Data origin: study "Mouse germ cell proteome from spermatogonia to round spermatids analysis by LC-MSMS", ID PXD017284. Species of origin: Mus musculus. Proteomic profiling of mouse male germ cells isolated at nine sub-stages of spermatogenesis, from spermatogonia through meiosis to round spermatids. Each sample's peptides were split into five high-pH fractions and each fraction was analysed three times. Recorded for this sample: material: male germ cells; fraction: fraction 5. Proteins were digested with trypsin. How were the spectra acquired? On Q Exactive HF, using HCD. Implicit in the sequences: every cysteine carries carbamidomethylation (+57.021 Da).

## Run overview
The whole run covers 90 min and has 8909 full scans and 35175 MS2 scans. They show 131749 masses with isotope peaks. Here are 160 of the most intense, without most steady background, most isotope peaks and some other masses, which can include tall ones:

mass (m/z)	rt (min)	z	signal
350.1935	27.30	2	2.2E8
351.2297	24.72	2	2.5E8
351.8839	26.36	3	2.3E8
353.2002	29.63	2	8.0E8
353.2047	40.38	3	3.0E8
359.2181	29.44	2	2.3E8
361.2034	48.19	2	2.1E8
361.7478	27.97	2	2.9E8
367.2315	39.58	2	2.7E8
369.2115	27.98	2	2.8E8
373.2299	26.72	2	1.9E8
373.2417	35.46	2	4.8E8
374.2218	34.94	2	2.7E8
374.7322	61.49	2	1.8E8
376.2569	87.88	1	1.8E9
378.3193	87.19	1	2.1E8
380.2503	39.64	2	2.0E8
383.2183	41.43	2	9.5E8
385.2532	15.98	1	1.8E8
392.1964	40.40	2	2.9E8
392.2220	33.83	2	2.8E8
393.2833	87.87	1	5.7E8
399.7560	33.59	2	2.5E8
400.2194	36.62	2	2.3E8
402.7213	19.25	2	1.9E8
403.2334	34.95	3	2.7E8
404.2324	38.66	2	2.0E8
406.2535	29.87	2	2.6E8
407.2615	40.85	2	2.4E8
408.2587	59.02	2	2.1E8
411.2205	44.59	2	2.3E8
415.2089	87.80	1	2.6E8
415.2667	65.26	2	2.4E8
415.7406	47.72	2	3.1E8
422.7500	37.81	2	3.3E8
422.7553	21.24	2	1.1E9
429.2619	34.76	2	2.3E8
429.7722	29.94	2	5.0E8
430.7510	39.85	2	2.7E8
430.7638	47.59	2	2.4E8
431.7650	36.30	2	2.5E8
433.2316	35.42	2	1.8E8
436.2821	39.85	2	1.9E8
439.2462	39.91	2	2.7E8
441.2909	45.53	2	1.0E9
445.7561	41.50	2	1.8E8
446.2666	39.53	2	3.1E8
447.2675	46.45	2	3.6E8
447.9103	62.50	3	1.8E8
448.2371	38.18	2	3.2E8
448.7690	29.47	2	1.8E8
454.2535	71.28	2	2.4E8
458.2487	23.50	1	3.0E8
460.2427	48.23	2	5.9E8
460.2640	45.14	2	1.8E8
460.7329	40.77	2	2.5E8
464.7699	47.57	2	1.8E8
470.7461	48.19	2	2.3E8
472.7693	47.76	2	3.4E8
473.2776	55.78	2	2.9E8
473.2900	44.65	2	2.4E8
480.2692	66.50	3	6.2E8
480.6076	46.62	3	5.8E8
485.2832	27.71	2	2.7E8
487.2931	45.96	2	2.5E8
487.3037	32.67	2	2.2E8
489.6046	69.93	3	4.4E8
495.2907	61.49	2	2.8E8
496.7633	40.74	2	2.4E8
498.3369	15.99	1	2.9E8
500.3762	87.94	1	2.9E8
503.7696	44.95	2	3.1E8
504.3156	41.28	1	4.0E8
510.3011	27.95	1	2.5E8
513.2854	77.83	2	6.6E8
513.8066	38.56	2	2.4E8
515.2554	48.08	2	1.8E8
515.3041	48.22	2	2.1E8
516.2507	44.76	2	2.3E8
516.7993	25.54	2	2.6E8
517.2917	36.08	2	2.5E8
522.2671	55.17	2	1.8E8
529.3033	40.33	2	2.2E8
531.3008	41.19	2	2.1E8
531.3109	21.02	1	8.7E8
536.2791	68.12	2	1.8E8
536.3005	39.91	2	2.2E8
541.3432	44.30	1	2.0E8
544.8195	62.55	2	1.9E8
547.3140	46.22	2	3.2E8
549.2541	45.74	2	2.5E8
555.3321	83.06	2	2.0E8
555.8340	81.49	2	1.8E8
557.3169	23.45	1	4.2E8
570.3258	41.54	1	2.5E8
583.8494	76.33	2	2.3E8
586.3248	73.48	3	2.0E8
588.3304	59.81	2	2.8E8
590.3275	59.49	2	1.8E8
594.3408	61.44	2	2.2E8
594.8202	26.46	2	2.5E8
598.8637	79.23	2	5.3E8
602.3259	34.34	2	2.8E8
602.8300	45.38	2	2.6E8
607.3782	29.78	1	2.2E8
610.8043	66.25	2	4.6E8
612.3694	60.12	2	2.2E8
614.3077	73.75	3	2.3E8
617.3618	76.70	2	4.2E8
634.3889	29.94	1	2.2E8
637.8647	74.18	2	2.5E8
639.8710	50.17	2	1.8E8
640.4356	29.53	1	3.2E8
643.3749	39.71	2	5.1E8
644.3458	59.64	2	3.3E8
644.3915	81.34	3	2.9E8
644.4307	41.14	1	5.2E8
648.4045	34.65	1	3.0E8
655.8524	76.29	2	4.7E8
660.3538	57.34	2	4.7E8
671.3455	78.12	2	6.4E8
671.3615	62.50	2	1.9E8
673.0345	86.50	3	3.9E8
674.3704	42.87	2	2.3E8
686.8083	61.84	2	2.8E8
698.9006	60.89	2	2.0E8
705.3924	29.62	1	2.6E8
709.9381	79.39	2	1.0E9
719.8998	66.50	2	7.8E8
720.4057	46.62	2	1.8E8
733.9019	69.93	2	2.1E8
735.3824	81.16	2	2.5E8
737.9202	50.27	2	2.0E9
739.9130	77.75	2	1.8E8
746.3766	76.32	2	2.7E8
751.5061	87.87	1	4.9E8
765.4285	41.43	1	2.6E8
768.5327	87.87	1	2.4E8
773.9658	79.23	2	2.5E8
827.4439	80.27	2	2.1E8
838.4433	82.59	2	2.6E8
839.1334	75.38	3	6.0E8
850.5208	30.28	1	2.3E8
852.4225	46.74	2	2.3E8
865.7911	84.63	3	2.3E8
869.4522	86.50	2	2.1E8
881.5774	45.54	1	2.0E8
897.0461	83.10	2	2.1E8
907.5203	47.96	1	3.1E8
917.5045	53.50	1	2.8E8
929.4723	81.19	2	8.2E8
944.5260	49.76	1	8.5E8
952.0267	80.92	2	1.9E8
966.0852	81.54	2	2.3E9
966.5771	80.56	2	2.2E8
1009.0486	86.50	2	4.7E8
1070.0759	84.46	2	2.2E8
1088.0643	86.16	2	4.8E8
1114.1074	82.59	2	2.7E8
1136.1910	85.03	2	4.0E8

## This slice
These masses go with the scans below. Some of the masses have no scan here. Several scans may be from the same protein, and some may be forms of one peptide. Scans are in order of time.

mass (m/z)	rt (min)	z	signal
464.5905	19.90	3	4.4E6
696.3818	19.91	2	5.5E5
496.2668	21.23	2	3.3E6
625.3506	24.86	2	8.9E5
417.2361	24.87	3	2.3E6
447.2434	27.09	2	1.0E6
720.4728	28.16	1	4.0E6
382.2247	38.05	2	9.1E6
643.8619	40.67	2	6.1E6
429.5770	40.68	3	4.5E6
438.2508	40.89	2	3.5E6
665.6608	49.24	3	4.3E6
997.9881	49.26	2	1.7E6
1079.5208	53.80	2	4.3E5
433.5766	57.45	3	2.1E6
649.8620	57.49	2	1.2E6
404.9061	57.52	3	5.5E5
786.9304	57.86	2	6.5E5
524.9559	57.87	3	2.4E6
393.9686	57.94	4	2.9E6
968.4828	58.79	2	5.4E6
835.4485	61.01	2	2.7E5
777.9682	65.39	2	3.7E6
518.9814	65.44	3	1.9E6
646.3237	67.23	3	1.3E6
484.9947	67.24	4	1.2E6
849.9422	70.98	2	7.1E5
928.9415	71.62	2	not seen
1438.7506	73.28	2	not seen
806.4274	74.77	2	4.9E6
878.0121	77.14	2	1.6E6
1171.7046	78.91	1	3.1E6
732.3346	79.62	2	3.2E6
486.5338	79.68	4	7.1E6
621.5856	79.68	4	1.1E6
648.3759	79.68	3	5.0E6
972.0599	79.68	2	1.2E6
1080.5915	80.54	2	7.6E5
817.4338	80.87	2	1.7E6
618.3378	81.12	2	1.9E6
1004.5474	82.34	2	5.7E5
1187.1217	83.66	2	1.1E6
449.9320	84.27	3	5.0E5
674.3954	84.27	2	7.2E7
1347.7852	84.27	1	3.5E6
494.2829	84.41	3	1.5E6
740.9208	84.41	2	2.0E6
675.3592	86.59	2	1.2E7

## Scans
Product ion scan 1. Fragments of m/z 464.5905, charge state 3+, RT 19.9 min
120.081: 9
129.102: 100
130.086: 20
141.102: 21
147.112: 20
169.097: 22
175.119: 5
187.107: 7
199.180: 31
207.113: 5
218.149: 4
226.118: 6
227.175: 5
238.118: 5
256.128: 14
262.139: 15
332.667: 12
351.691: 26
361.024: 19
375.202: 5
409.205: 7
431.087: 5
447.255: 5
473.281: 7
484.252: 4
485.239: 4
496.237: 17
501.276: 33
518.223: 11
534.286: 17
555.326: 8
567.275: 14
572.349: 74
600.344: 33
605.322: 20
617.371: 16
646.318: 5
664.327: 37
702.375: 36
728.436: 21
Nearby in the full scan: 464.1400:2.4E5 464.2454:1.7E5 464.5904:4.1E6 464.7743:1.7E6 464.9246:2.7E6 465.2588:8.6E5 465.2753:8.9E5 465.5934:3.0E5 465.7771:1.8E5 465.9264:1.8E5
Peptide call: RVTSGVKPASFDK (firm)
Protein: Serine/threonine-protein kinase WNK1 (Wnk1, P83741)
Peak assignments: 129.102 = y1-H2O+, 572.349 = a6+, 664.327 = y6+, 501.276 = b5+, 600.344 = b6+, 728.436 = b7+, 130.086 = y1-NH3+, 147.112 = y1+, 496.237 = y4+, 262.139 = y2+, 256.128 = PAS internal, 567.275 = y5+, 332.667 = y6++, 518.223 = PASFD internal, 473.281 = a5+, 409.205 = y3+, 238.118 = PAS-H2O internal, 646.318 = y6-H2O+, 484.252 = b5-NH3+

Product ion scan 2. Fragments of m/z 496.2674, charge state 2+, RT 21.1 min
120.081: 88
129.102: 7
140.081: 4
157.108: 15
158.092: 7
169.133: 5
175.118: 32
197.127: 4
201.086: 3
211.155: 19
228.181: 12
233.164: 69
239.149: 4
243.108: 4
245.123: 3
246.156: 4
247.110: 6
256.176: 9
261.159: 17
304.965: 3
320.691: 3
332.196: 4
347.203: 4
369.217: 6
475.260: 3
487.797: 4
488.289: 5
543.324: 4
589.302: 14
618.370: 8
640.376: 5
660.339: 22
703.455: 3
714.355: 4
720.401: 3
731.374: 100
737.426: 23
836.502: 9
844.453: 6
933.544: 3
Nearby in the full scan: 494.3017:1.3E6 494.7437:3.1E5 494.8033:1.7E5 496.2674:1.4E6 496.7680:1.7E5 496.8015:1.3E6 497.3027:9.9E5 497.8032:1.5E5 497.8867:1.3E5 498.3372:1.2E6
Peptide call: FIAANQTAR (firm)
Protein: Inositol-3-phosphate synthase 1 (Isyna1, Q9JHU9)
Peak assignments: 731.374 = y7+, 120.081 = imm F, 233.164 = a2+, 175.118 = y1+, 660.339 = y6+, 261.159 = b2+, 157.108 = y1-H2O+, 589.302 = y5+, 158.092 = y1-NH3+, 844.453 = y8+, 714.355 = y7-NH3+, 347.203 = y3+, 243.108 = NQ internal, 246.156 = y2+, 332.196 = b3+, 475.260 = y4+

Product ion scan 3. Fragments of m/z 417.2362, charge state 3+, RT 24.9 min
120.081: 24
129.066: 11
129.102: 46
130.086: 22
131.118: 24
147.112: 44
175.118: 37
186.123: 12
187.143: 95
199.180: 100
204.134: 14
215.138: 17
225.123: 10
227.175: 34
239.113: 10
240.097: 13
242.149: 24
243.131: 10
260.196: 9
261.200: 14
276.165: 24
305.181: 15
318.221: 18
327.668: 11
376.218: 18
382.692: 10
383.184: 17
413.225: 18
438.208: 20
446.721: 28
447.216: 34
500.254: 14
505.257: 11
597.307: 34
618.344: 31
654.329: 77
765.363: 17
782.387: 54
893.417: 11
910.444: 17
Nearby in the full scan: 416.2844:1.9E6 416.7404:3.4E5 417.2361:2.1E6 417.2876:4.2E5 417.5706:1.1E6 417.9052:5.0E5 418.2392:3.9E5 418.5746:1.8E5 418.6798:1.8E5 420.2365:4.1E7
Peptide call: LLIQQGPSHTR (firm)
Protein: Ankyrin repeat and SAM domain-containing protein 1A (Anks1a, P59672)
Peak assignments: 199.180 = a2+, 654.329 = y6+, 782.387 = y7+, 175.118 = y1+, 227.175 = b2+, 597.307 = y5+, 447.216 = y8-NH3++, 446.721 = y8-H2O++, 242.149 = IQ internal, 276.165 = y2+, 413.225 = y3+, 383.184 = y7-NH3++, 910.444 = y8+, 765.363 = y7-NH3+, 500.254 = y4+, 893.417 = y8-NH3+, 327.668 = y6++, 239.113 = HT internal, 382.692 = y7-H2O++

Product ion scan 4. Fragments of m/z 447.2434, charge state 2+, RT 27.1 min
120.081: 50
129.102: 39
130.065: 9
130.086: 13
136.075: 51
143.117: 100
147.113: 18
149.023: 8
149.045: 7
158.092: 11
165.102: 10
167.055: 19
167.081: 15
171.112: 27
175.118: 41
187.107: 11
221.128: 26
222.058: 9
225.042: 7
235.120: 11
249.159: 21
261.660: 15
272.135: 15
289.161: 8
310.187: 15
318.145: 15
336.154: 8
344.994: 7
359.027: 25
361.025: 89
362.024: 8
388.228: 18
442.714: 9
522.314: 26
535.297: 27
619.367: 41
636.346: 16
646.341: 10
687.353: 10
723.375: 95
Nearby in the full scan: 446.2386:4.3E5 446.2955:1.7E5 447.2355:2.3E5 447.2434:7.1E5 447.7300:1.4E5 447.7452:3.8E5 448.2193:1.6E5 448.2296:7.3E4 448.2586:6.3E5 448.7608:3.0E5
Peptide call: AVSTFVNR (firm)
Protein: Hepatocyte growth factor-regulated tyrosine kinase substrate (Hgs, Q99LI8)
Peak assignments: 143.117 = a2+, 723.375 = y6+, 120.081 = imm F, 175.118 = y1+, 535.297 = y4+, 171.112 = b2+, 388.228 = y3+, 636.346 = y5+, 318.145 = STF-H2O internal, 272.135 = y2-NH3+, 158.092 = y1-NH3+, 187.107 = VS internal, 289.161 = y2+, 336.154 = STF internal

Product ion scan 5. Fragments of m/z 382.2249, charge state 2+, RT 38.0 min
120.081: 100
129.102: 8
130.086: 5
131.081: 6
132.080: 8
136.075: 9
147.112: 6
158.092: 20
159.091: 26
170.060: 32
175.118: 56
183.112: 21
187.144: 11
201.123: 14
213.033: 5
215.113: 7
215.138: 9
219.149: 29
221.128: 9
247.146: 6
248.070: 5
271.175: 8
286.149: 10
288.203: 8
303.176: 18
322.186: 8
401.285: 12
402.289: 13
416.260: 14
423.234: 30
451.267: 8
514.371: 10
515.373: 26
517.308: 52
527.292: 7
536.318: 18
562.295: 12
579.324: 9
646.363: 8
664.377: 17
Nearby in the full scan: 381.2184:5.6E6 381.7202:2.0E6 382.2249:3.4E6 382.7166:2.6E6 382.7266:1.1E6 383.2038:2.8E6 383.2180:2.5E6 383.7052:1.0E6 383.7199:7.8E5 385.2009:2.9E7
Peptide call: VFTLAGR (firm)
Protein: L-fucose kinase (Fcsk, Q7TMC8)
Peak assignments: 120.081 = imm F, 175.118 = y1+, 517.308 = y5+, 219.149 = a2+, 158.092 = y1-NH3+, 303.176 = y3+, 664.377 = y6+, 416.260 = y4+, 187.144 = TL-CO internal, 286.149 = y3-NH3+, 215.138 = TL internal, 646.363 = y6-H2O+, 215.113 = y2-NH3+, 247.146 = b2+

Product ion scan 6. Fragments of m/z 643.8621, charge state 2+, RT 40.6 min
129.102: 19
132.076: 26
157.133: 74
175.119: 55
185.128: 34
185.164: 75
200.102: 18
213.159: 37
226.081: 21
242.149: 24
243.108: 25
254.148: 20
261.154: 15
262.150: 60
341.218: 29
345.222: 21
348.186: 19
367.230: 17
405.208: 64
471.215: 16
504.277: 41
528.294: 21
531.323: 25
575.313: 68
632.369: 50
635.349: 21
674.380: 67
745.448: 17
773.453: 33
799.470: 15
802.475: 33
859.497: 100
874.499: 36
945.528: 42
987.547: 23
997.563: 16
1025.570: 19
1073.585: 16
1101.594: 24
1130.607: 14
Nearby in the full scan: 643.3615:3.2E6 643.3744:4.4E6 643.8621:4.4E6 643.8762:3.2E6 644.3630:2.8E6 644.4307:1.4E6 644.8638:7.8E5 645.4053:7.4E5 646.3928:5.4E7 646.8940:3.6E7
Peptide call: RFIVSPVPESR (good)
Protein: Serine/threonine-protein kinase WNK1 (Wnk1, P83741)
Peak assignments: 262.150 = y2+, 175.119 = y1+, 504.277 = b9-H2O++, 635.349 = prec-NH3++, 1025.570 = b9+, 471.215 = y4-NH3+, 799.470 = b7+, 1130.607 = y10+
Probably mixed in: VLQATVVAVGSGGK/2 at m/z 643.37, with 213.159 = b2+, 261.154 = y3+, 341.218 = b3+, 348.186 = y4+, 405.208 = y5+, 575.313 = y7+, 674.380 = y8+, 945.528 = y11+, 1073.585 = y12+

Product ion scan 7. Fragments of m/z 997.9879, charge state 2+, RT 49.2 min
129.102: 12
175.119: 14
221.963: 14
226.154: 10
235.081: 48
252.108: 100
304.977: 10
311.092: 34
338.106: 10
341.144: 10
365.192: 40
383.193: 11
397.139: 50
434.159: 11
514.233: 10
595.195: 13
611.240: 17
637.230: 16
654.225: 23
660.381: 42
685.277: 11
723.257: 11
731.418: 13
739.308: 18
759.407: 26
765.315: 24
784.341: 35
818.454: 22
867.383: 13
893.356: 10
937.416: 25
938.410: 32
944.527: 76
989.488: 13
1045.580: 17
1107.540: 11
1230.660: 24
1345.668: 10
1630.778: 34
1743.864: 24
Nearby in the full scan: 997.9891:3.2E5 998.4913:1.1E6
Peptide call: NHLGNNDGQNLSAPLQFR (firm)
Protein: Inositol-3-phosphate synthase 1 (Isyna1, Q9JHU9)
Peak assignments: 252.108 = b2+, 235.081 = b2-NH3+, 660.381 = y5+, 365.192 = b3+, 1630.778 = y15+, 1743.864 = y16+, 1230.660 = y11+, 765.315 = b7+, 818.454 = y7+, 1045.580 = y9+, 175.119 = y1+, 989.488 = prec-NH3++, 731.418 = y6+, 1345.668 = y12+

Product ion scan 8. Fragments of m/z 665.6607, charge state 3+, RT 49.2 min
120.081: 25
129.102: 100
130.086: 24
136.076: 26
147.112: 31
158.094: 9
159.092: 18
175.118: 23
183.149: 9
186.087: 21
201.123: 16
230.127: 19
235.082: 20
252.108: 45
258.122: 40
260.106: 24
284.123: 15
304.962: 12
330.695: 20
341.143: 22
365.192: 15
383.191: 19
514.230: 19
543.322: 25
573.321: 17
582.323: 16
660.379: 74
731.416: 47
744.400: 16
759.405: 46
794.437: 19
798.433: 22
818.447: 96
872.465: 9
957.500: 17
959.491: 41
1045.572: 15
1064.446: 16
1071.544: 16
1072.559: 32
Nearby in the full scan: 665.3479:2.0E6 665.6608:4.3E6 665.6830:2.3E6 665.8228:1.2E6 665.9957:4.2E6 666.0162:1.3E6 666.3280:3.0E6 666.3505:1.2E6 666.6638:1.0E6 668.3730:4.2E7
The same neutral mass as scan 7, at another charge and at about the same time. The peaks in common include that scan's b2+, b3+, y1+, y5+, y6+, y7+ and y9+.
Peptide call: NHLGNNDGQNLSAPLQFR (good)
Protein: Inositol-3-phosphate synthase 1 (Isyna1, Q9JHU9)
Peak assignments: 818.447 = y7+, 660.379 = y5+, 731.416 = y6+, 252.108 = b2+, 120.081 = imm F, 175.118 = y1+, 235.082 = b2-NH3+, 330.695 = y5++, 1064.446 = b10+, 365.192 = b3+, 1045.572 = y9+, 158.094 = y1-NH3+

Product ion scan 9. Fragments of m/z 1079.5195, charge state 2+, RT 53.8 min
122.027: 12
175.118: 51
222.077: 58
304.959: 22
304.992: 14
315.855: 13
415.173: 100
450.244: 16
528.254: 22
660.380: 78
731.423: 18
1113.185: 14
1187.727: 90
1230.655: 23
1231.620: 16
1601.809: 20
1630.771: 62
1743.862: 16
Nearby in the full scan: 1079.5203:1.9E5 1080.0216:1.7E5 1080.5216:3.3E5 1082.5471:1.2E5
Relative to scan 7, this peptide measures about 163.06 Da heavier. Recurring here: scan 7's y1+, y5+, y6+, y11+, y15+ and y16+. Shifted by that mass: that scan's b2+ to 415.173 (b3+ here), b3+ to 528.254 (b4+ here).
Peptide call: YNHLGNNDGQNLSAPLQFR (good)
Protein: Inositol-3-phosphate synthase 1 (Isyna1, Q9JHU9)
Peak assignments: 415.173 = b3+, 660.380 = y5+, 1630.771 = y15+, 175.118 = y1+, 1230.655 = y11+, 528.254 = b4+, 731.423 = y6+, 450.244 = y3+, 1743.862 = y16+

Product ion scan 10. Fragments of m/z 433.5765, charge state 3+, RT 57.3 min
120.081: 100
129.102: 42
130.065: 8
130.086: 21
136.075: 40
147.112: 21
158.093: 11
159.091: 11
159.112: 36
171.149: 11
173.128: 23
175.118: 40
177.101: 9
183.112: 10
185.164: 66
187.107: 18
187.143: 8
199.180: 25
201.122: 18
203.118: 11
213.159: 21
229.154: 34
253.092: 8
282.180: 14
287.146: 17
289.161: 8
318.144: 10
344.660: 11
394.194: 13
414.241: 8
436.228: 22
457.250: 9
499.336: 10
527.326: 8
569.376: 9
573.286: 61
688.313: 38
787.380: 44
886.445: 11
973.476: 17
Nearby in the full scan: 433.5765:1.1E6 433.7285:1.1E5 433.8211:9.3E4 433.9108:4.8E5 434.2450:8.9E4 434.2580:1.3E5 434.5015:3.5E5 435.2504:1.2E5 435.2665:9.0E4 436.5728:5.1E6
Peptide call: VLLSVVDHFNR (firm)
Protein: 26S proteasome non-ATPase regulatory subunit 7 (Psmd7, P26516)
Peak assignments: 120.081 = imm F, 185.164 = a2+, 573.286 = y4+, 787.380 = y6+, 175.118 = y1+, 688.313 = y5+, 159.112 = SV-CO internal, 173.128 = LS-CO internal, 436.228 = y3+, 213.159 = b2+, 201.122 = LS internal, 187.107 = SV internal, 287.146 = y4++, 973.476 = y8+, 394.194 = y6++, 344.660 = y5++, 158.093 = y1-NH3+, 886.445 = y7+, 183.112 = LS-H2O internal, 289.161 = y2+, 253.092 = DH internal

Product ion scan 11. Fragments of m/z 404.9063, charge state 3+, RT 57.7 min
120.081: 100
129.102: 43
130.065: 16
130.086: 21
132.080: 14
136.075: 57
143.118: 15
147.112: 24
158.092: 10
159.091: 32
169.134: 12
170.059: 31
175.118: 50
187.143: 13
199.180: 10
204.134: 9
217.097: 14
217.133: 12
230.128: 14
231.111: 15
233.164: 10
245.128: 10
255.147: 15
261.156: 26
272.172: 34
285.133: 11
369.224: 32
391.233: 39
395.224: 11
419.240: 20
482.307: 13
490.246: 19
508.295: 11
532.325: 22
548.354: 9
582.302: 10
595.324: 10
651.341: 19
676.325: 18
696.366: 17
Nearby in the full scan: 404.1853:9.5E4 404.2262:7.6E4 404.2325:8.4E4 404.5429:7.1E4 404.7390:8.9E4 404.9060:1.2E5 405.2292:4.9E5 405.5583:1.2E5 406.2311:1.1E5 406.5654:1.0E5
Peptide call: KVGFALDLPPR (firm)
Protein: WW domain-binding protein 11 (Wbp11, Q923D5)
Peak assignments: 120.081 = imm F, 175.118 = y1+, 391.233 = y7++, 272.172 = y2+, 369.224 = y3+, 255.147 = y2-NH3+, 482.307 = y4+, 158.092 = y1-NH3+

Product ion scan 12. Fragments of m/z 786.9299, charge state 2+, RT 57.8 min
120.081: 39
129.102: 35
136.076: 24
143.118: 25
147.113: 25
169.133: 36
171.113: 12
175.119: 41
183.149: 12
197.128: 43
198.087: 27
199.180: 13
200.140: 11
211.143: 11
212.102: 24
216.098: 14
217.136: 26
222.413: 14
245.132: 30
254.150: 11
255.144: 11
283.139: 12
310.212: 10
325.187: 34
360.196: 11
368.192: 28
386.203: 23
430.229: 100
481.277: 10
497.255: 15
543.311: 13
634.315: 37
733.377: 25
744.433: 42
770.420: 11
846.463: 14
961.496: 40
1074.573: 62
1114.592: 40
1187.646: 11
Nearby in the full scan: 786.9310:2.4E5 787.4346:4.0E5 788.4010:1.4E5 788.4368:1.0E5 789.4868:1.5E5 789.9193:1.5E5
Peptide call: AVNTILDLVHHANR (firm)
Protein: Probable cysteine--tRNA ligase, mitochondrial (Cars2, Q8BYM8)
Peak assignments: 1074.573 = y9+, 175.119 = y1+, 961.496 = y8+, 634.315 = y5+, 368.192 = b4-H2O+, 143.118 = a2+, 733.377 = y6+, 386.203 = b4+, 497.255 = y4+, 846.463 = y7+, 171.113 = b2+, 360.196 = y3+, 1187.646 = y10+, 481.277 = b5-H2O+

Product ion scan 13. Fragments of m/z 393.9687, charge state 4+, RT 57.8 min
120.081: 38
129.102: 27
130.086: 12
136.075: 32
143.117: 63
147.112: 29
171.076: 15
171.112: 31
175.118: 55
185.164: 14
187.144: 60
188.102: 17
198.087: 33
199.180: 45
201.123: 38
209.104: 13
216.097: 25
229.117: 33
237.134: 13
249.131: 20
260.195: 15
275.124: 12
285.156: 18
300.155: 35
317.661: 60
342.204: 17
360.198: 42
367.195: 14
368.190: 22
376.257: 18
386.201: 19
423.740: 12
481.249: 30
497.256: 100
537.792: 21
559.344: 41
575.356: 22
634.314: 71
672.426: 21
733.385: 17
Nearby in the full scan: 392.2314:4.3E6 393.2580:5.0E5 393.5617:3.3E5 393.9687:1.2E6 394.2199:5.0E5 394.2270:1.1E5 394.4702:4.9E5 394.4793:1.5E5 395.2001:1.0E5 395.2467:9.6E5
Same neutral mass as scan 12, in a different charge state and at about the same time. The peaks in common include that scan's b2+, b4+, y1+, y3+, y4+, y5+ and y6+.
Peptide call: AVNTILDLVHHANR (firm)
Protein: Probable cysteine--tRNA ligase, mitochondrial (Cars2, Q8BYM8)
Peak assignments: 497.256 = y4+, 634.314 = y5+, 143.117 = a2+, 317.661 = y5++, 175.118 = y1+, 360.198 = y3+, 201.123 = LD-CO internal, 229.117 = LD internal, 198.087 = NT-H2O internal, 171.112 = b2+, 481.249 = y8++, 216.097 = NT internal, 368.190 = b4-H2O+, 537.792 = y9++, 249.131 = y4++, 386.201 = b4+, 285.156 = b3+, 188.102 = NT-CO internal, 342.204 = ILD internal, 733.385 = y6+, 367.195 = y6++, 209.104 = HA internal, 237.134 = VH internal, 275.124 = HH internal, 423.740 = y7++

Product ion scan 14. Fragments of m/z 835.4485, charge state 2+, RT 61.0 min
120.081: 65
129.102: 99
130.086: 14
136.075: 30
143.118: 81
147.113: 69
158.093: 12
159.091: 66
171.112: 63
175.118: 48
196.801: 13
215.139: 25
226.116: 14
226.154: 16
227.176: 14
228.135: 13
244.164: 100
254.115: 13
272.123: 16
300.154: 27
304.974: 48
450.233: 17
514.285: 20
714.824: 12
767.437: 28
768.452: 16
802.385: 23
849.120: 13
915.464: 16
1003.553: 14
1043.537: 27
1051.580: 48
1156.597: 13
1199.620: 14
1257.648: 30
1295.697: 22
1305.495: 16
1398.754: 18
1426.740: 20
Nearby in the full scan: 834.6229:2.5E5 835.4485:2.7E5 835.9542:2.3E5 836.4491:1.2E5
Peptide call: GIELTLQIQSHMATK (firm)
Protein: Serine hydroxymethyltransferase, cytosolic (Shmt1, P50431)
Peak assignments: 129.102 = y1-H2O+, 143.118 = a2+, 147.113 = y1+, 171.112 = b2+, 1257.648 = y11+, 300.154 = b3+, 1043.537 = y9+, 802.385 = y7+, 514.285 = b5+, 450.233 = y4+, 915.464 = y8+, 130.086 = y1-NH3+, 1156.597 = y10+

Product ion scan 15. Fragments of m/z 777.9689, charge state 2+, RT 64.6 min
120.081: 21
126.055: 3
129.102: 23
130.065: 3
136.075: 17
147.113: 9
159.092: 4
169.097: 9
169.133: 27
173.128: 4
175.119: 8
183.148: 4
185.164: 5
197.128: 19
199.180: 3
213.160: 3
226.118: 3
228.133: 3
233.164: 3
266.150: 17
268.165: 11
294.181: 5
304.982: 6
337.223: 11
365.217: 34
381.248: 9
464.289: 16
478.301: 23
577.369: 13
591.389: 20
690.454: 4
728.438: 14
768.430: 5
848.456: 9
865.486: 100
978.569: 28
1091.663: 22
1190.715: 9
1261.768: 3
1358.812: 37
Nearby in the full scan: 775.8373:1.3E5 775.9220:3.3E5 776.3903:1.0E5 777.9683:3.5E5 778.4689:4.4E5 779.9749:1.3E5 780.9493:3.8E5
Peptide call: VPPAVIIPPAAPLSGR (firm)
Protein: Serine/threonine-protein kinase WNK1 (Wnk1, P83741)
Peak assignments: 865.486 = y9+, 1358.812 = y14+, 365.217 = b4+, 978.569 = y10+, 169.133 = a2+, 478.301 = PPAVI internal, 1091.663 = y11+, 591.389 = PPAVII internal, 197.128 = b2+, 266.150 = PPA internal, 464.289 = b5+, 728.438 = y15++, 577.369 = b6+, 268.165 = PAV internal, 337.223 = a4+, 1190.715 = y12+, 381.248 = PAVI internal, 169.097 = PA internal, 848.456 = y9-NH3+, 175.119 = y1+, 768.430 = y8+, 294.181 = b3+, 185.164 = VI-CO internal, 690.454 = b7+, 1261.768 = y13+, 213.160 = VI internal

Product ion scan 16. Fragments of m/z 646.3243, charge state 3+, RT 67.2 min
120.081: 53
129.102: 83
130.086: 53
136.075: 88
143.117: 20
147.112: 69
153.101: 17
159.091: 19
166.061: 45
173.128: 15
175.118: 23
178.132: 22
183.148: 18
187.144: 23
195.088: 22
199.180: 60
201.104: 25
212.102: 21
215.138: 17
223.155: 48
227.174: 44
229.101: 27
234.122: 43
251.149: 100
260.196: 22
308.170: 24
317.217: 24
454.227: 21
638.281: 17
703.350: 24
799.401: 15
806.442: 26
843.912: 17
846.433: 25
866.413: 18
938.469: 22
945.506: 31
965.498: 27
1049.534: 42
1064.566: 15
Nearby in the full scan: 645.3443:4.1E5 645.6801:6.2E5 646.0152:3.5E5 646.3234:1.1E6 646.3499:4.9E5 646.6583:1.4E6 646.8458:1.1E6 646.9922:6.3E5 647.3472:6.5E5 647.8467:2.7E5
Peptide call: LHGLGDTGHGWAEAFAGIK (good)
Protein: Acyl-protein thioesterase 1 (Lypla1, P97823)
Peak assignments: 251.149 = b2+, 129.102 = y1-H2O+, 147.112 = y1+, 130.086 = y1-NH3+, 120.081 = imm F, 223.155 = a2+, 1049.534 = y10+, 806.442 = y8+, 308.170 = b3+, 317.217 = y3+, 260.196 = y2+, 159.091 = imm W, 843.912 = y17++

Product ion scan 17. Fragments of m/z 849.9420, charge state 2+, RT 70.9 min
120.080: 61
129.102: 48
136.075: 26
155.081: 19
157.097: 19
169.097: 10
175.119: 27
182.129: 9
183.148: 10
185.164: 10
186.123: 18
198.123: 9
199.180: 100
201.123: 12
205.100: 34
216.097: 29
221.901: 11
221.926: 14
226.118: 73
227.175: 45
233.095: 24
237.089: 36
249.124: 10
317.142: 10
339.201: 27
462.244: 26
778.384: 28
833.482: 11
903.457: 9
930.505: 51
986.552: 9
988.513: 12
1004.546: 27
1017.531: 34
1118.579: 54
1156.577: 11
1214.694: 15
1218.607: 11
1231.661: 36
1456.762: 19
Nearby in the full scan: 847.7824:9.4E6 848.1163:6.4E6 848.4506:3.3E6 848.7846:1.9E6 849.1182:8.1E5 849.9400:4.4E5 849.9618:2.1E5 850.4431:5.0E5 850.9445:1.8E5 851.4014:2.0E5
Peptide call: LISQTGPVHAPIFTMS (fair)
Protein: Interleukin enhancer-binding factor 3 (Ilf3, Q9Z1X4), if the peptide is right
Peak assignments: 199.180 = a2+, 120.080 = imm F, 227.175 = b2+, 237.089 = y2+, 1004.546 = b10+, 1214.694 = b12+, 1156.577 = y11+, 317.142 = SQT internal

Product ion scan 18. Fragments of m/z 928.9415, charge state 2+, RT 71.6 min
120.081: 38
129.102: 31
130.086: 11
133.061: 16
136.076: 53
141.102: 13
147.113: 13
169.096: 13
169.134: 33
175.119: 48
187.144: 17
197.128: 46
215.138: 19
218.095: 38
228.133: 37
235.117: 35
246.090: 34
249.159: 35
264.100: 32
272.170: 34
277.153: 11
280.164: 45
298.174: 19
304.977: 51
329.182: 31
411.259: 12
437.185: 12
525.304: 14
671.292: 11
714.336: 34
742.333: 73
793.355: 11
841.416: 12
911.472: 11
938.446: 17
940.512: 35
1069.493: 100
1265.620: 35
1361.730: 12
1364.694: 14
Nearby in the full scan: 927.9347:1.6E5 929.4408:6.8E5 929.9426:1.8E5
Peptide call: YICPHAPVMPVTLNMN (firm)
Protein: Acyl-protein thioesterase 1 (Lypla1, P97823)
Peak assignments: 1069.493 = b9+, 742.333 = b6+, 136.076 = imm Y, 280.164 = PVT-H2O internal, 249.159 = a2+, 1265.620 = b11+, 246.090 = y2-H2O+, 714.336 = a6+, 264.100 = y2+, 329.182 = TLN internal, 298.174 = PVT internal, 938.446 = b8+, 133.061 = y1+, 525.304 = PVTLN internal, 437.185 = b3+, 411.259 = PVTL internal, 277.153 = b2+, 671.292 = b5+

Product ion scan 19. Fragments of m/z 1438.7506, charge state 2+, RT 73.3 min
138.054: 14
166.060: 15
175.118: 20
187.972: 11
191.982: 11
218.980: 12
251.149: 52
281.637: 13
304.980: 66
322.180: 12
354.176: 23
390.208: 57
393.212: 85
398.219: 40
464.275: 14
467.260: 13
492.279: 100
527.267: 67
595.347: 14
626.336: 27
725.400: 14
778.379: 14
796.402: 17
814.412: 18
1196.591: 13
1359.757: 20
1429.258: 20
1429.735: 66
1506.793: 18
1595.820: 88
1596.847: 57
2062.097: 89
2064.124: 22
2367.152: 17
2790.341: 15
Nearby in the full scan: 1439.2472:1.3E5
Peptide call: QPIAVSSMPQQIGVPTSSLTQVVHSAGR picked at isotope +1 (good)
Protein: Serine/threonine-protein kinase WNK1 (Wnk1, P83741)
Peak assignments: 492.279 = b5-NH3+, 2062.097 = y20+, 393.212 = b4-NH3+, 527.267 = y5+, 1429.735 = prec-NH3++, 390.208 = y4+, 626.336 = y6+, 354.176 = PQQ internal, 1429.258 = prec-H2O++, 175.118 = y1+, 814.412 = b8+, 796.402 = b8-H2O+, 725.400 = y7+, 467.260 = PQQI internal

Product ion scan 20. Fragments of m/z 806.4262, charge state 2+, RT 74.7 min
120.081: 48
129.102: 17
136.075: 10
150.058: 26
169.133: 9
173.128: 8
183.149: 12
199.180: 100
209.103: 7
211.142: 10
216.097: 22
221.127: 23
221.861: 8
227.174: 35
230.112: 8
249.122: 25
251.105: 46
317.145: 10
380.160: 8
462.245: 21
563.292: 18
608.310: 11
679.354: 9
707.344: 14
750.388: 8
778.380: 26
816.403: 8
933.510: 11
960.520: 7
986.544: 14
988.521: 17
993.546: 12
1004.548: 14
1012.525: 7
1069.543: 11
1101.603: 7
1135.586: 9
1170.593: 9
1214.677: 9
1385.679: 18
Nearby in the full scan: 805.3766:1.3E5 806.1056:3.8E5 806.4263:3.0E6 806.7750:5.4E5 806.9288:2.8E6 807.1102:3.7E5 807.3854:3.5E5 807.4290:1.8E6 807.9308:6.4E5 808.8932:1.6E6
Peptide call: LISQTGPVHAPIFTM (firm)
Protein: Interleukin enhancer-binding factor 3 (Ilf3, Q9Z1X4)
Peak assignments: 199.180 = a2+, 120.081 = imm F, 251.105 = y2+, 227.174 = b2+, 150.058 = y1+, 249.122 = FT internal, 221.127 = FT-CO internal, 216.097 = SQ internal, 1385.679 = y13+, 986.544 = b10-H2O+, 1004.548 = b10+, 183.149 = PI-CO internal, 608.310 = y5+, 933.510 = b9+, 1069.543 = y10+, 211.142 = PI internal, 317.145 = SQT internal, 1214.677 = b12+, 1170.593 = y11+, 816.403 = y7+, 230.112 = QT internal, 380.160 = y3-H2O+, 1101.603 = b11+, 209.103 = HA internal, 1012.525 = y9+

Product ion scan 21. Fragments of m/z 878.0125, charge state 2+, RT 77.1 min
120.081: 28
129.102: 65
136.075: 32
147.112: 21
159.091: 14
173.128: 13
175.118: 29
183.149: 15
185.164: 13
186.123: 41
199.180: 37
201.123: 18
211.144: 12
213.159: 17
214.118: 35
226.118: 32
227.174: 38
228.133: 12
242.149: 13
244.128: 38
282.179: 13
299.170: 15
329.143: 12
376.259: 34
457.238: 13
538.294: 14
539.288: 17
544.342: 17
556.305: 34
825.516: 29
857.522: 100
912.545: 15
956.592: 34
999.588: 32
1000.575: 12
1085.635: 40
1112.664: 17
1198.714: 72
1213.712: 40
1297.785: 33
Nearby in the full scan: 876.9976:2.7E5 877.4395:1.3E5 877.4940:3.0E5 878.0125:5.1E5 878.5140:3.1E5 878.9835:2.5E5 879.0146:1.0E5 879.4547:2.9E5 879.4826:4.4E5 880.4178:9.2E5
Peptide call: LLESVTLSSPALGQLVK (firm)
Protein: Engulfment and cell motility protein 3 (Elmo3, Q8BYZ7)
Peak assignments: 129.102 = y1-H2O+, 1213.712 = y12+, 227.174 = b2+, 199.180 = a2+, 999.588 = y10+, 825.516 = y8+, 147.112 = y1+, 1112.664 = y11+, 544.342 = y5+, 912.545 = y9+, 299.170 = LGQ internal, 242.149 = ALG internal, 282.179 = PAL internal
Probably mixed in: NVDKVLEVPPIVYLR/2 at m/z 877.51, with 175.118 = y1+, 214.118 = b2+, 329.143 = b3+, 457.238 = b4+, 556.305 = b5+, 857.522 = y7+, 956.592 = y8+, 1085.635 = y9+, 1198.714 = y10+, 1297.785 = y11+

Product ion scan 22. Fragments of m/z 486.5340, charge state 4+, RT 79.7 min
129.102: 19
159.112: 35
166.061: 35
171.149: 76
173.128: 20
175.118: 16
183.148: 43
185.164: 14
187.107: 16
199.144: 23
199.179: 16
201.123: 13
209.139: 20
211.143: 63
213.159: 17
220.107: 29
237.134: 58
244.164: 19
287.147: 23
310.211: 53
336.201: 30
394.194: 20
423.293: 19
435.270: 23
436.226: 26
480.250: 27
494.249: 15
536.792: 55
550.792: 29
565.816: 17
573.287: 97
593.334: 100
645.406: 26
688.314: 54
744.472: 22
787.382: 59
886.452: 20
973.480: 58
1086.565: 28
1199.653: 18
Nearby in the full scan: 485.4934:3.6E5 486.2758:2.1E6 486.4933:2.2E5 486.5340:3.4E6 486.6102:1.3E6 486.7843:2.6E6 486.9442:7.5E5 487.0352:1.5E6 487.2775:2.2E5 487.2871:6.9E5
Relative to scan 10, the neutral mass is about 644.40 Da heavier. Recurring here: that scan's y3+, y4+, y4++, y5+, y6+, y6++, y7+ and y8+.
Peptide call: VVVHPLVLLSVVDHFNR (firm)
Protein: 26S proteasome non-ATPase regulatory subunit 7 (Psmd7, P26516)
Peak assignments: 573.287 = y4+, 171.149 = a2+, 211.143 = PL internal, 787.382 = y6+, 973.480 = y8+, 237.134 = VH internal, 688.314 = y5+, 310.211 = PLV internal, 183.148 = PL-CO internal, 159.112 = SV-CO internal, 336.201 = VVH internal, 1086.565 = y9+, 436.226 = y3+, 645.406 = b6+, 199.144 = b2+, 287.147 = y4++, 435.270 = b4+, 744.472 = b7+, 173.128 = LS-CO internal, 886.452 = y7+, 394.194 = y6++, 209.139 = VH-CO internal, 423.293 = PLVL internal, 1199.653 = y10+, 213.159 = LV internal, 187.107 = SV internal, 175.118 = y1+, 185.164 = LV-CO internal, 201.123 = LS internal

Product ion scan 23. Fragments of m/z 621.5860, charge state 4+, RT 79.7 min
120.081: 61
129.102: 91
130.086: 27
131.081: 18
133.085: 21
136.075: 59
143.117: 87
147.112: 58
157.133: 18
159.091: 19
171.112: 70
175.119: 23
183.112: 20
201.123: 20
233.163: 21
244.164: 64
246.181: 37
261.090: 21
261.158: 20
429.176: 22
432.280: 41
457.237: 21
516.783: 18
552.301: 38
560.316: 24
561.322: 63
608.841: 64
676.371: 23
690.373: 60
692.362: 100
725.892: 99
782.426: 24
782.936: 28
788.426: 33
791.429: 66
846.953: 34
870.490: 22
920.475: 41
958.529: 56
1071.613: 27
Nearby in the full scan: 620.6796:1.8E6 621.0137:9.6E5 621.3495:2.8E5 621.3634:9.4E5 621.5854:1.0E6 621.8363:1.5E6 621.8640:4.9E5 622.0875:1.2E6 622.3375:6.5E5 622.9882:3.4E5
Peptide call: KVNDKNPHVALYALEVMESVVK (firm)
Protein: Hepatocyte growth factor-regulated tyrosine kinase substrate (Hgs, Q99LI8)
Peak assignments: 692.362 = y6+, 725.892 = b13++, 129.102 = y1-H2O+, 143.117 = VA-CO internal, 171.112 = VA internal, 791.429 = y7+, 608.841 = b11++, 561.322 = y5+, 690.373 = b12++, 136.075 = imm Y, 147.112 = y1+, 920.475 = y8+, 432.280 = y4+, 552.301 = b10++, 246.181 = y2+, 846.953 = b15++, 130.086 = y1-NH3+, 782.426 = b14++, 676.371 = y18+++, 457.237 = b4+, 261.090 = ME internal, 516.783 = b9++

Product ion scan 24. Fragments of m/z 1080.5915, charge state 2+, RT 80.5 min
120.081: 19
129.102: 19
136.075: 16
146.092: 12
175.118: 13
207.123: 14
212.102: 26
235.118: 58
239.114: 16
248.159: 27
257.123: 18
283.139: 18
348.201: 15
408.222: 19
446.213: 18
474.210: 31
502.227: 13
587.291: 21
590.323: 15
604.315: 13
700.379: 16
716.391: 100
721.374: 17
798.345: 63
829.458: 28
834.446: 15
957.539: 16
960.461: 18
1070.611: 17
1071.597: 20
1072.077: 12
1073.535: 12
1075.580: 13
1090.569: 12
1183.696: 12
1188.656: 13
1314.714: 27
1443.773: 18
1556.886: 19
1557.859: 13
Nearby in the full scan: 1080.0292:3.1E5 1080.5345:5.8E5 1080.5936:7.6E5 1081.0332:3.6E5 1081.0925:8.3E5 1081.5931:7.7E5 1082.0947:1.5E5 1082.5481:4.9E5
Peptide call: QQPHLLEMLIQLPANSVTK (good)
Protein: GPI-anchor transamidase component PIGT (Pigt, Q8BXQ2)
Peak assignments: 716.391 = y7+, 235.118 = PH internal, 474.210 = b4-NH3+, 248.159 = y2+, 587.291 = b5-NH3+, 1071.597 = prec-H2O++, 129.102 = y1-H2O+, 257.123 = b2+, 1443.773 = y13+, 960.461 = b8-NH3+, 283.139 = PAN internal, 1070.611 = y10+, 239.114 = b2-H2O+, 957.539 = y9+, 700.379 = b6-NH3+, 590.323 = PHLLE internal, 348.201 = PHL internal, 207.123 = PH-CO internal, 604.315 = b5+, 1090.569 = b9+, 1073.535 = b9-NH3+, 1072.077 = prec-NH3++, 1183.696 = y11+

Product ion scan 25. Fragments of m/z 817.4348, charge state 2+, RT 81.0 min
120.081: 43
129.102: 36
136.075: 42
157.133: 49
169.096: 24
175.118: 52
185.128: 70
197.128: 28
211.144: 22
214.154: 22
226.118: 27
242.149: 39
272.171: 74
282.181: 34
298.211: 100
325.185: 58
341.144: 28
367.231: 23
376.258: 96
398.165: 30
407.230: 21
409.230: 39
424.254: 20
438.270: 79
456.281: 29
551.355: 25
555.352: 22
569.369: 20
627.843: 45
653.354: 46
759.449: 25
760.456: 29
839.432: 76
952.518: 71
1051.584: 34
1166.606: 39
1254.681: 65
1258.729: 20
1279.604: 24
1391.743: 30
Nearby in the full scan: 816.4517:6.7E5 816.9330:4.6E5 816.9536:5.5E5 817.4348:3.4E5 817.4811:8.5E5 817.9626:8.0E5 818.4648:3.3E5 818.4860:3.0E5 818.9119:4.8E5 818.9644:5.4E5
Peptide call: ALGPQDVLWMLHPR picked at isotope +1 (firm)
Protein: L-fucose kinase (Fcsk, Q7TMC8)
Peak assignments: 839.432 = y6+, 272.171 = y2+, 952.518 = y7+, 185.128 = b2+, 175.118 = y1+, 157.133 = a2+, 653.354 = y5+, 409.230 = y3+, 1166.606 = y9+, 242.149 = b3+, 1051.584 = y8+, 398.165 = GPQD internal, 341.144 = PQD internal, 214.154 = a3+

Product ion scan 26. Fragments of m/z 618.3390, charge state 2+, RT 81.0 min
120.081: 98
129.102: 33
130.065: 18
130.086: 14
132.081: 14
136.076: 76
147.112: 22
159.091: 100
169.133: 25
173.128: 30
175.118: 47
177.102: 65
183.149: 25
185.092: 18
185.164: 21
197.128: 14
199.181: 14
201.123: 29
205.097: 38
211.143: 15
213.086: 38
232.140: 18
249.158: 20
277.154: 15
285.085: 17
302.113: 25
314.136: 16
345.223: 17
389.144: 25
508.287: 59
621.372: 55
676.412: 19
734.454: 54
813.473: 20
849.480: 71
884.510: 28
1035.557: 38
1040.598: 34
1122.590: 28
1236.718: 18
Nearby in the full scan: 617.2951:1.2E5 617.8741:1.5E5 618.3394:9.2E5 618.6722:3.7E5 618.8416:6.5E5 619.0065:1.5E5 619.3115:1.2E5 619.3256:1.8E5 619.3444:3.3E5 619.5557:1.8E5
Peptide call: LSWDLIYLGR (firm)
Protein: Inactive glycosyltransferase 25 family member 3 (Cercam, A3KGW5)
Peak assignments: 159.091 = imm W, 136.076 = imm Y, 849.480 = y7+, 508.287 = y4+, 621.372 = y5+, 734.454 = y6+, 175.118 = y1+, 1035.557 = y8+, 173.128 = a2+, 201.123 = b2+, 1122.590 = y9+, 389.144 = SWD internal, 302.113 = WD internal, 249.158 = IY-CO internal, 232.140 = y2+, 345.223 = y3+, 277.154 = IY internal

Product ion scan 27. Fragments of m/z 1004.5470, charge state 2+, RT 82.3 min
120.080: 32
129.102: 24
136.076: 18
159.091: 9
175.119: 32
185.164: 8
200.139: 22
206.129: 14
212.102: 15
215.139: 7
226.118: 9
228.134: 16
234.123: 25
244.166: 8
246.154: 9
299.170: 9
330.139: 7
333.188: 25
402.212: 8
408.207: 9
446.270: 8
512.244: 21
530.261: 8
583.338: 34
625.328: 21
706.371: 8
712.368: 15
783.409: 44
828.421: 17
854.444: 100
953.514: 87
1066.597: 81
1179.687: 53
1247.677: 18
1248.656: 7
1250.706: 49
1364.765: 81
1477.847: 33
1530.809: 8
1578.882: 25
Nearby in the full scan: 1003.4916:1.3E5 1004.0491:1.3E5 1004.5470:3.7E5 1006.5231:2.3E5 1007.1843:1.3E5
Peptide call: VGSGGATLNALLVAAEHLSAR picked at isotope +1 (firm)
Protein: L-fucose kinase (Fcsk, Q7TMC8)
Peak assignments: 854.444 = y8+, 953.514 = y9+, 1066.597 = y10+, 1364.765 = y13+, 1179.687 = y11+, 1250.706 = y12+, 783.409 = y7+, 583.338 = y5+, 1477.847 = y14+, 175.119 = y1+, 1578.882 = y15+, 333.188 = y3+, 129.102 = a2+, 200.139 = LN-CO internal, 625.328 = b8-H2O+, 512.244 = b7-H2O+, 828.421 = b10+, 228.134 = LN internal, 712.368 = y6+, 299.170 = LNA internal, 246.154 = y2+, 226.118 = b3-H2O+, 530.261 = b7+, 446.270 = y4+, 215.139 = TL internal

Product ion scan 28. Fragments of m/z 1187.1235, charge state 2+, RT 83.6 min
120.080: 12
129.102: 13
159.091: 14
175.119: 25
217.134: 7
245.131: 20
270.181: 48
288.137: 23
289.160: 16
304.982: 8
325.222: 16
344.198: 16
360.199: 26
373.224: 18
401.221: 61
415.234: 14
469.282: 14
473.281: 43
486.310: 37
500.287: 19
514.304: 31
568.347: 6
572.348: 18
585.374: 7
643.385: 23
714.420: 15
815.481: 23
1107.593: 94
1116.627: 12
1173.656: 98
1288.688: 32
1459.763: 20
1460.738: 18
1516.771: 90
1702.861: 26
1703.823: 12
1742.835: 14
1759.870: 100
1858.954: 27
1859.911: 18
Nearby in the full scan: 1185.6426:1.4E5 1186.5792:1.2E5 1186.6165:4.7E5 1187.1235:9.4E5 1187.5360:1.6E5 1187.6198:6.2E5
Peptide call: LGVMLVGWGGNN[+0.9840]GSTLTAAVLANR picked at isotope +1 (good)
Protein: Inositol-3-phosphate synthase 1 (Isyna1, Q9JHU9)
Peak assignments: 1759.870 = y18+, 1173.656 = y12+, 1516.771 = y16+, 401.221 = b4+, 270.181 = b3+, 473.281 = y4+, 486.310 = a5+, 1288.688 = y13+, 514.304 = b5+, 1858.954 = y19+, 360.199 = y3+, 1702.861 = y17+, 175.119 = y1+, 643.385 = y6+, 815.481 = y8+, 288.137 = GVM internal, 1459.763 = y15+, 245.131 = ML internal, 373.224 = a4+, 572.348 = y5+, 344.198 = VML internal, 289.160 = y2+, 714.420 = y7+, 159.091 = imm W, 1742.835 = y18-NH3+, 1116.627 = y11+

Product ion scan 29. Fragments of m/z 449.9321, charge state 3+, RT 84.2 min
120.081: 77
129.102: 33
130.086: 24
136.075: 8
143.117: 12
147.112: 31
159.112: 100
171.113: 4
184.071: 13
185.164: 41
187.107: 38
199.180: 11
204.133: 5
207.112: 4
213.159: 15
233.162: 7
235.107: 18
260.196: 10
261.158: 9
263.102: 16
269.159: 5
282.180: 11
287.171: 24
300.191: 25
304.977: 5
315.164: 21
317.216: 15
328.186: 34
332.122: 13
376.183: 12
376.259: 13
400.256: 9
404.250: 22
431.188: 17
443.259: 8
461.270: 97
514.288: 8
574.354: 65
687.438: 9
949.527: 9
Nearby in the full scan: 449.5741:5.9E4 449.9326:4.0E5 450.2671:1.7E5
Peptide call: SVLVDFLIGSGLK (firm)
Protein: Inositol-3-phosphate synthase 1 (Isyna1, Q9JHU9)
Peak assignments: 159.112 = y3++, 461.270 = y5+, 120.081 = imm F, 574.354 = y6+, 185.164 = VL-CO internal, 187.107 = b2+, 328.186 = LVD internal, 129.102 = y1-H2O+, 147.112 = y1+, 300.191 = b3+, 130.086 = y1-NH3+, 404.250 = y4+, 315.164 = IGSG internal, 235.107 = DF-CO internal, 263.102 = DF internal, 317.216 = y3+, 213.159 = VL internal, 376.183 = DFL internal, 143.117 = IG-CO internal, 282.180 = b3-H2O+, 260.196 = y2+, 949.527 = y9+, 687.438 = y7+, 261.158 = FL internal, 443.259 = y5-H2O+, 514.288 = b5+, 233.162 = FL-CO internal, 171.113 = IG internal

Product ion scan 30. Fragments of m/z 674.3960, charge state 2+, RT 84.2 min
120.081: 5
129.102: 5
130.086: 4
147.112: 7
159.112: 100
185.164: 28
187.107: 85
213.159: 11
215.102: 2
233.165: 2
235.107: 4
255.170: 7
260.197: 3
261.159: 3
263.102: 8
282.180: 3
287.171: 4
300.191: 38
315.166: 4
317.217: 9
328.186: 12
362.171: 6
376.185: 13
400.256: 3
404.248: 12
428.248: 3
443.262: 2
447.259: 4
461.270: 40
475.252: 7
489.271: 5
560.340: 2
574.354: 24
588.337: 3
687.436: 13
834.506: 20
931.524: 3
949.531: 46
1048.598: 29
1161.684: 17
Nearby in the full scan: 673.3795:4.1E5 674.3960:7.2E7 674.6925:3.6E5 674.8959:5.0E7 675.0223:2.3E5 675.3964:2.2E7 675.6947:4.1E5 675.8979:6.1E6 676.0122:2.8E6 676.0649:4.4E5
Same neutral mass as scan 29, at another charge and at about the same time. Shared peaks include scan 29's y1+, y2+, y3+, y4+, y5+, y6+, y7+ and y9+.
Peptide call: SVLVDFLIGSGLK (firm)
Protein: Inositol-3-phosphate synthase 1 (Isyna1, Q9JHU9)
Peak assignments: 159.112 = a2+, 187.107 = b2+, 949.531 = y9+, 461.270 = y5+, 300.191 = b3+, 1048.598 = y10+, 185.164 = VL-CO internal, 574.354 = y6+, 834.506 = y8+, 1161.684 = y11+, 687.436 = y7+, 376.185 = DFL internal, 404.248 = y4+, 328.186 = LVD internal, 213.159 = VL internal, 317.217 = y3+, 263.102 = DF internal, 147.112 = y1+, 475.252 = LVDF internal, 362.171 = VDF internal, 489.271 = DFLI internal, 120.081 = imm F, 129.102 = y1-H2O+, 315.166 = IGSG internal, 130.086 = y1-NH3+, 235.107 = DF-CO internal, 261.159 = FL internal, 260.197 = y2+, 931.524 = y9-H2O+, 282.180 = b3-H2O+, 443.262 = y5-H2O+, 233.165 = FL-CO internal, 215.102 = VD internal

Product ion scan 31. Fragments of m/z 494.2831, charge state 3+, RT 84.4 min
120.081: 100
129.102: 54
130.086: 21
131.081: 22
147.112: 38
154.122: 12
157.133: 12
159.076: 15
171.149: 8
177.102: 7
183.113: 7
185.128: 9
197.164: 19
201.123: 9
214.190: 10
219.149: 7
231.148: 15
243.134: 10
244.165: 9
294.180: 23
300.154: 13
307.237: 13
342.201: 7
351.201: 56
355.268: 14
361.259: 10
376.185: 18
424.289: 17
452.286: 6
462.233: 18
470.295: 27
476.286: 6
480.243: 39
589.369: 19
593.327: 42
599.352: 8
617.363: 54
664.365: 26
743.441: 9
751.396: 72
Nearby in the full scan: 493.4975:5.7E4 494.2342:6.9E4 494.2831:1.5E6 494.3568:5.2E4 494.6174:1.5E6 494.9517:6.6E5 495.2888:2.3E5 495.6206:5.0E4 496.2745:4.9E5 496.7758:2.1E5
Peptide call: KIIDFLSALEGFK (firm)
Protein: DNA mismatch repair protein Msh6 (Msh6, P54276)
Peak assignments: 120.081 = imm F, 751.396 = y7+, 351.201 = y3+, 129.102 = y1-H2O+, 617.363 = b5+, 593.327 = y5+, 480.243 = y4+, 147.112 = y1+, 470.295 = b4+, 664.365 = y6+, 294.180 = y2+, 131.081 = SA-CO internal, 130.086 = y1-NH3+, 589.369 = a5+, 376.185 = IDF internal, 462.233 = y4-H2O+, 159.076 = SA internal, 355.268 = b3+, 300.154 = LEG internal, 157.133 = AL-CO internal, 243.134 = LE internal, 214.190 = a2+, 185.128 = AL internal, 201.123 = LS internal, 599.352 = b5-H2O+, 342.201 = IID internal, 183.113 = LS-H2O internal, 452.286 = b4-H2O+

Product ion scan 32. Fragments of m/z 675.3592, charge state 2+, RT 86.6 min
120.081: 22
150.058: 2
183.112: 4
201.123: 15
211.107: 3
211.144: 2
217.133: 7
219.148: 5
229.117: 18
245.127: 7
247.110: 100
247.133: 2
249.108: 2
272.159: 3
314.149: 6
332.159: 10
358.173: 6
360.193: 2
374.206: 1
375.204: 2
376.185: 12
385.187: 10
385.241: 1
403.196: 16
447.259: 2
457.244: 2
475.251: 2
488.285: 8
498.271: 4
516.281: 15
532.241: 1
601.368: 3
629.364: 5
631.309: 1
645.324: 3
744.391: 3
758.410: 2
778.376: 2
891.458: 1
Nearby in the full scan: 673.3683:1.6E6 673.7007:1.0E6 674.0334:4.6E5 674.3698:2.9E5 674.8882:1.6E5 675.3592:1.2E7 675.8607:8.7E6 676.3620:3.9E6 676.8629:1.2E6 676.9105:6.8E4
Peptide call: EVFVPFSALLPM (firm)
Protein: Inositol-3-phosphate synthase 1 (Isyna1, Q9JHU9)
Peak assignments: 247.110 = y2+, 120.081 = imm F, 229.117 = b2+, 403.196 = PFSA internal, 516.281 = PFSAL internal, 201.123 = a2+, 376.185 = b3+, 332.159 = PFS internal, 217.133 = PF-CO internal, 245.127 = PF internal, 314.149 = PFS-H2O internal, 358.173 = b3-H2O+, 629.364 = PFSALL internal, 211.107 = b2-H2O+, 272.159 = SAL internal, 475.251 = b4+, 457.244 = b4-H2O+, 150.058 = y1+, 360.193 = y3+, 447.259 = a4+, 211.144 = LP internal, 385.241 = SALL internal

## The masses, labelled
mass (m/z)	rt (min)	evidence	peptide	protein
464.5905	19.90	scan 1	RVTSGVKPASFDK	Wnk1
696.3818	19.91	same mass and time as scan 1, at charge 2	RVTSGVKPASFDK	Wnk1
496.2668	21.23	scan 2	FIAANQTAR	Isyna1
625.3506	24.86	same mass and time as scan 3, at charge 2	LLIQQGPSHTR	Anks1a
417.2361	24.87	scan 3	LLIQQGPSHTR	Anks1a
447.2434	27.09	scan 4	AVSTFVNR	Hgs
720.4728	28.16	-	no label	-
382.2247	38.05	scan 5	VFTLAGR	Fcsk
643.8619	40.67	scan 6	RFIVSPVPESR	Wnk1
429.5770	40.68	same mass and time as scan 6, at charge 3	RFIVSPVPESR	Wnk1
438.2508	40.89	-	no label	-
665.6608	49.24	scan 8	NHLGNNDGQNLSAPLQFR	Isyna1
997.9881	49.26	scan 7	NHLGNNDGQNLSAPLQFR	Isyna1
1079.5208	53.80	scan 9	YNHLGNNDGQNLSAPLQFR	Isyna1
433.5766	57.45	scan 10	VLLSVVDHFNR	Psmd7
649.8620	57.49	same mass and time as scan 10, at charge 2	VLLSVVDHFNR	Psmd7
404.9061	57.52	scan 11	KVGFALDLPPR	Wbp11
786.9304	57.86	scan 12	AVNTILDLVHHANR	Cars2
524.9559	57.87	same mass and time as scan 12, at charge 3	AVNTILDLVHHANR	Cars2
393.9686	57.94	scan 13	AVNTILDLVHHANR	Cars2
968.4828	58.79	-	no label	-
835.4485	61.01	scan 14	GIELTLQIQSHMATK	Shmt1
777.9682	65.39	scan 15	VPPAVIIPPAAPLSGR	Wnk1
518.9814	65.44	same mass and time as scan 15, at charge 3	VPPAVIIPPAAPLSGR	Wnk1
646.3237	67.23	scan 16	LHGLGDTGHGWAEAFAGIK	Lypla1
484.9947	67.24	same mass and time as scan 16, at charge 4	LHGLGDTGHGWAEAFAGIK	Lypla1
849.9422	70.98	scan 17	LISQTGPVHAPIFTMS (uncertain)	Ilf3, if the peptide is right
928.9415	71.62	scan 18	YICPHAPVMPVTLNMN	Lypla1
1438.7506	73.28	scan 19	QPIAVSSMPQQIGVPTSSLTQVVHSAGR picked at isotope +1	Wnk1
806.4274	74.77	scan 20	LISQTGPVHAPIFTM	Ilf3
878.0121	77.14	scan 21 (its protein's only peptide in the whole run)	LLESVTLSSPALGQLVK	Elmo3 (rests on one peptide)
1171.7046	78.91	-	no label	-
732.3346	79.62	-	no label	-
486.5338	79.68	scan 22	VVVHPLVLLSVVDHFNR	Psmd7
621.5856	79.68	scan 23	KVNDKNPHVALYALEVMESVVK	Hgs
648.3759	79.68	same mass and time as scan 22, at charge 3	VVVHPLVLLSVVDHFNR	Psmd7
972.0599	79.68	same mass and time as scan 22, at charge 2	VVVHPLVLLSVVDHFNR	Psmd7
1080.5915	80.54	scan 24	QQPHLLEMLIQLPANSVTK	Pigt
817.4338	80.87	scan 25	ALGPQDVLWMLHPR picked at isotope +1	Fcsk
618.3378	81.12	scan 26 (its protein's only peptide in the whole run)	LSWDLIYLGR	Cercam (rests on one peptide)
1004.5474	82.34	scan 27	VGSGGATLNALLVAAEHLSAR picked at isotope +1	Fcsk
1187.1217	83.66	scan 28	LGVMLVGWGGNN[+0.9840]GSTLTAAVLANR picked at isotope +1	Isyna1
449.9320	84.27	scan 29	SVLVDFLIGSGLK	Isyna1
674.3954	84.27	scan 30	SVLVDFLIGSGLK	Isyna1
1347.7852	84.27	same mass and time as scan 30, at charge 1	SVLVDFLIGSGLK	Isyna1
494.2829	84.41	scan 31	KIIDFLSALEGFK	Msh6
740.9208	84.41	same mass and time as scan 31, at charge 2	KIIDFLSALEGFK	Msh6
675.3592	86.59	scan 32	EVFVPFSALLPM	Isyna1

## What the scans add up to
- Scans 1, 6, 15 and 19: 4 peptides of Serine/threonine-protein kinase WNK1 (Wnk1, P83741). These scans cover residues 434-446, 1224-1262 and 2103-2118 of its 2377 residues.
- Scans 2, 7, 8, 9, 28, 29, 30 and 32: 6 peptides of Inositol-3-phosphate synthase 1 (Isyna1, Q9JHU9). These scans cover residues 59-82, 118-129, 183-191, 313-325 and 332-350 of its 557 residues.
- Scans 4 and 23: 2 peptides of Hepatocyte growth factor-regulated tyrosine kinase substrate (Hgs, Q99LI8). These scans cover residues 52-73 and 413-420 of its 775 residues.
- Scans 5, 25 and 27: 3 peptides of L-fucose kinase (Fcsk, Q7TMC8). These scans cover residues 54-74, 436-442 and 499-512 of its 1090 residues.
- Scans 10 and 22: 2 peptides of 26S proteasome non-ATPase regulatory subunit 7 (Psmd7, P26516). These scans cover residues 9-25 of its 321 residues.
- Scans 16 and 18: 2 peptides of Acyl-protein thioesterase 1 (Lypla1, P97823). These scans cover residues 27-45 and 51-66 of its 230 residues.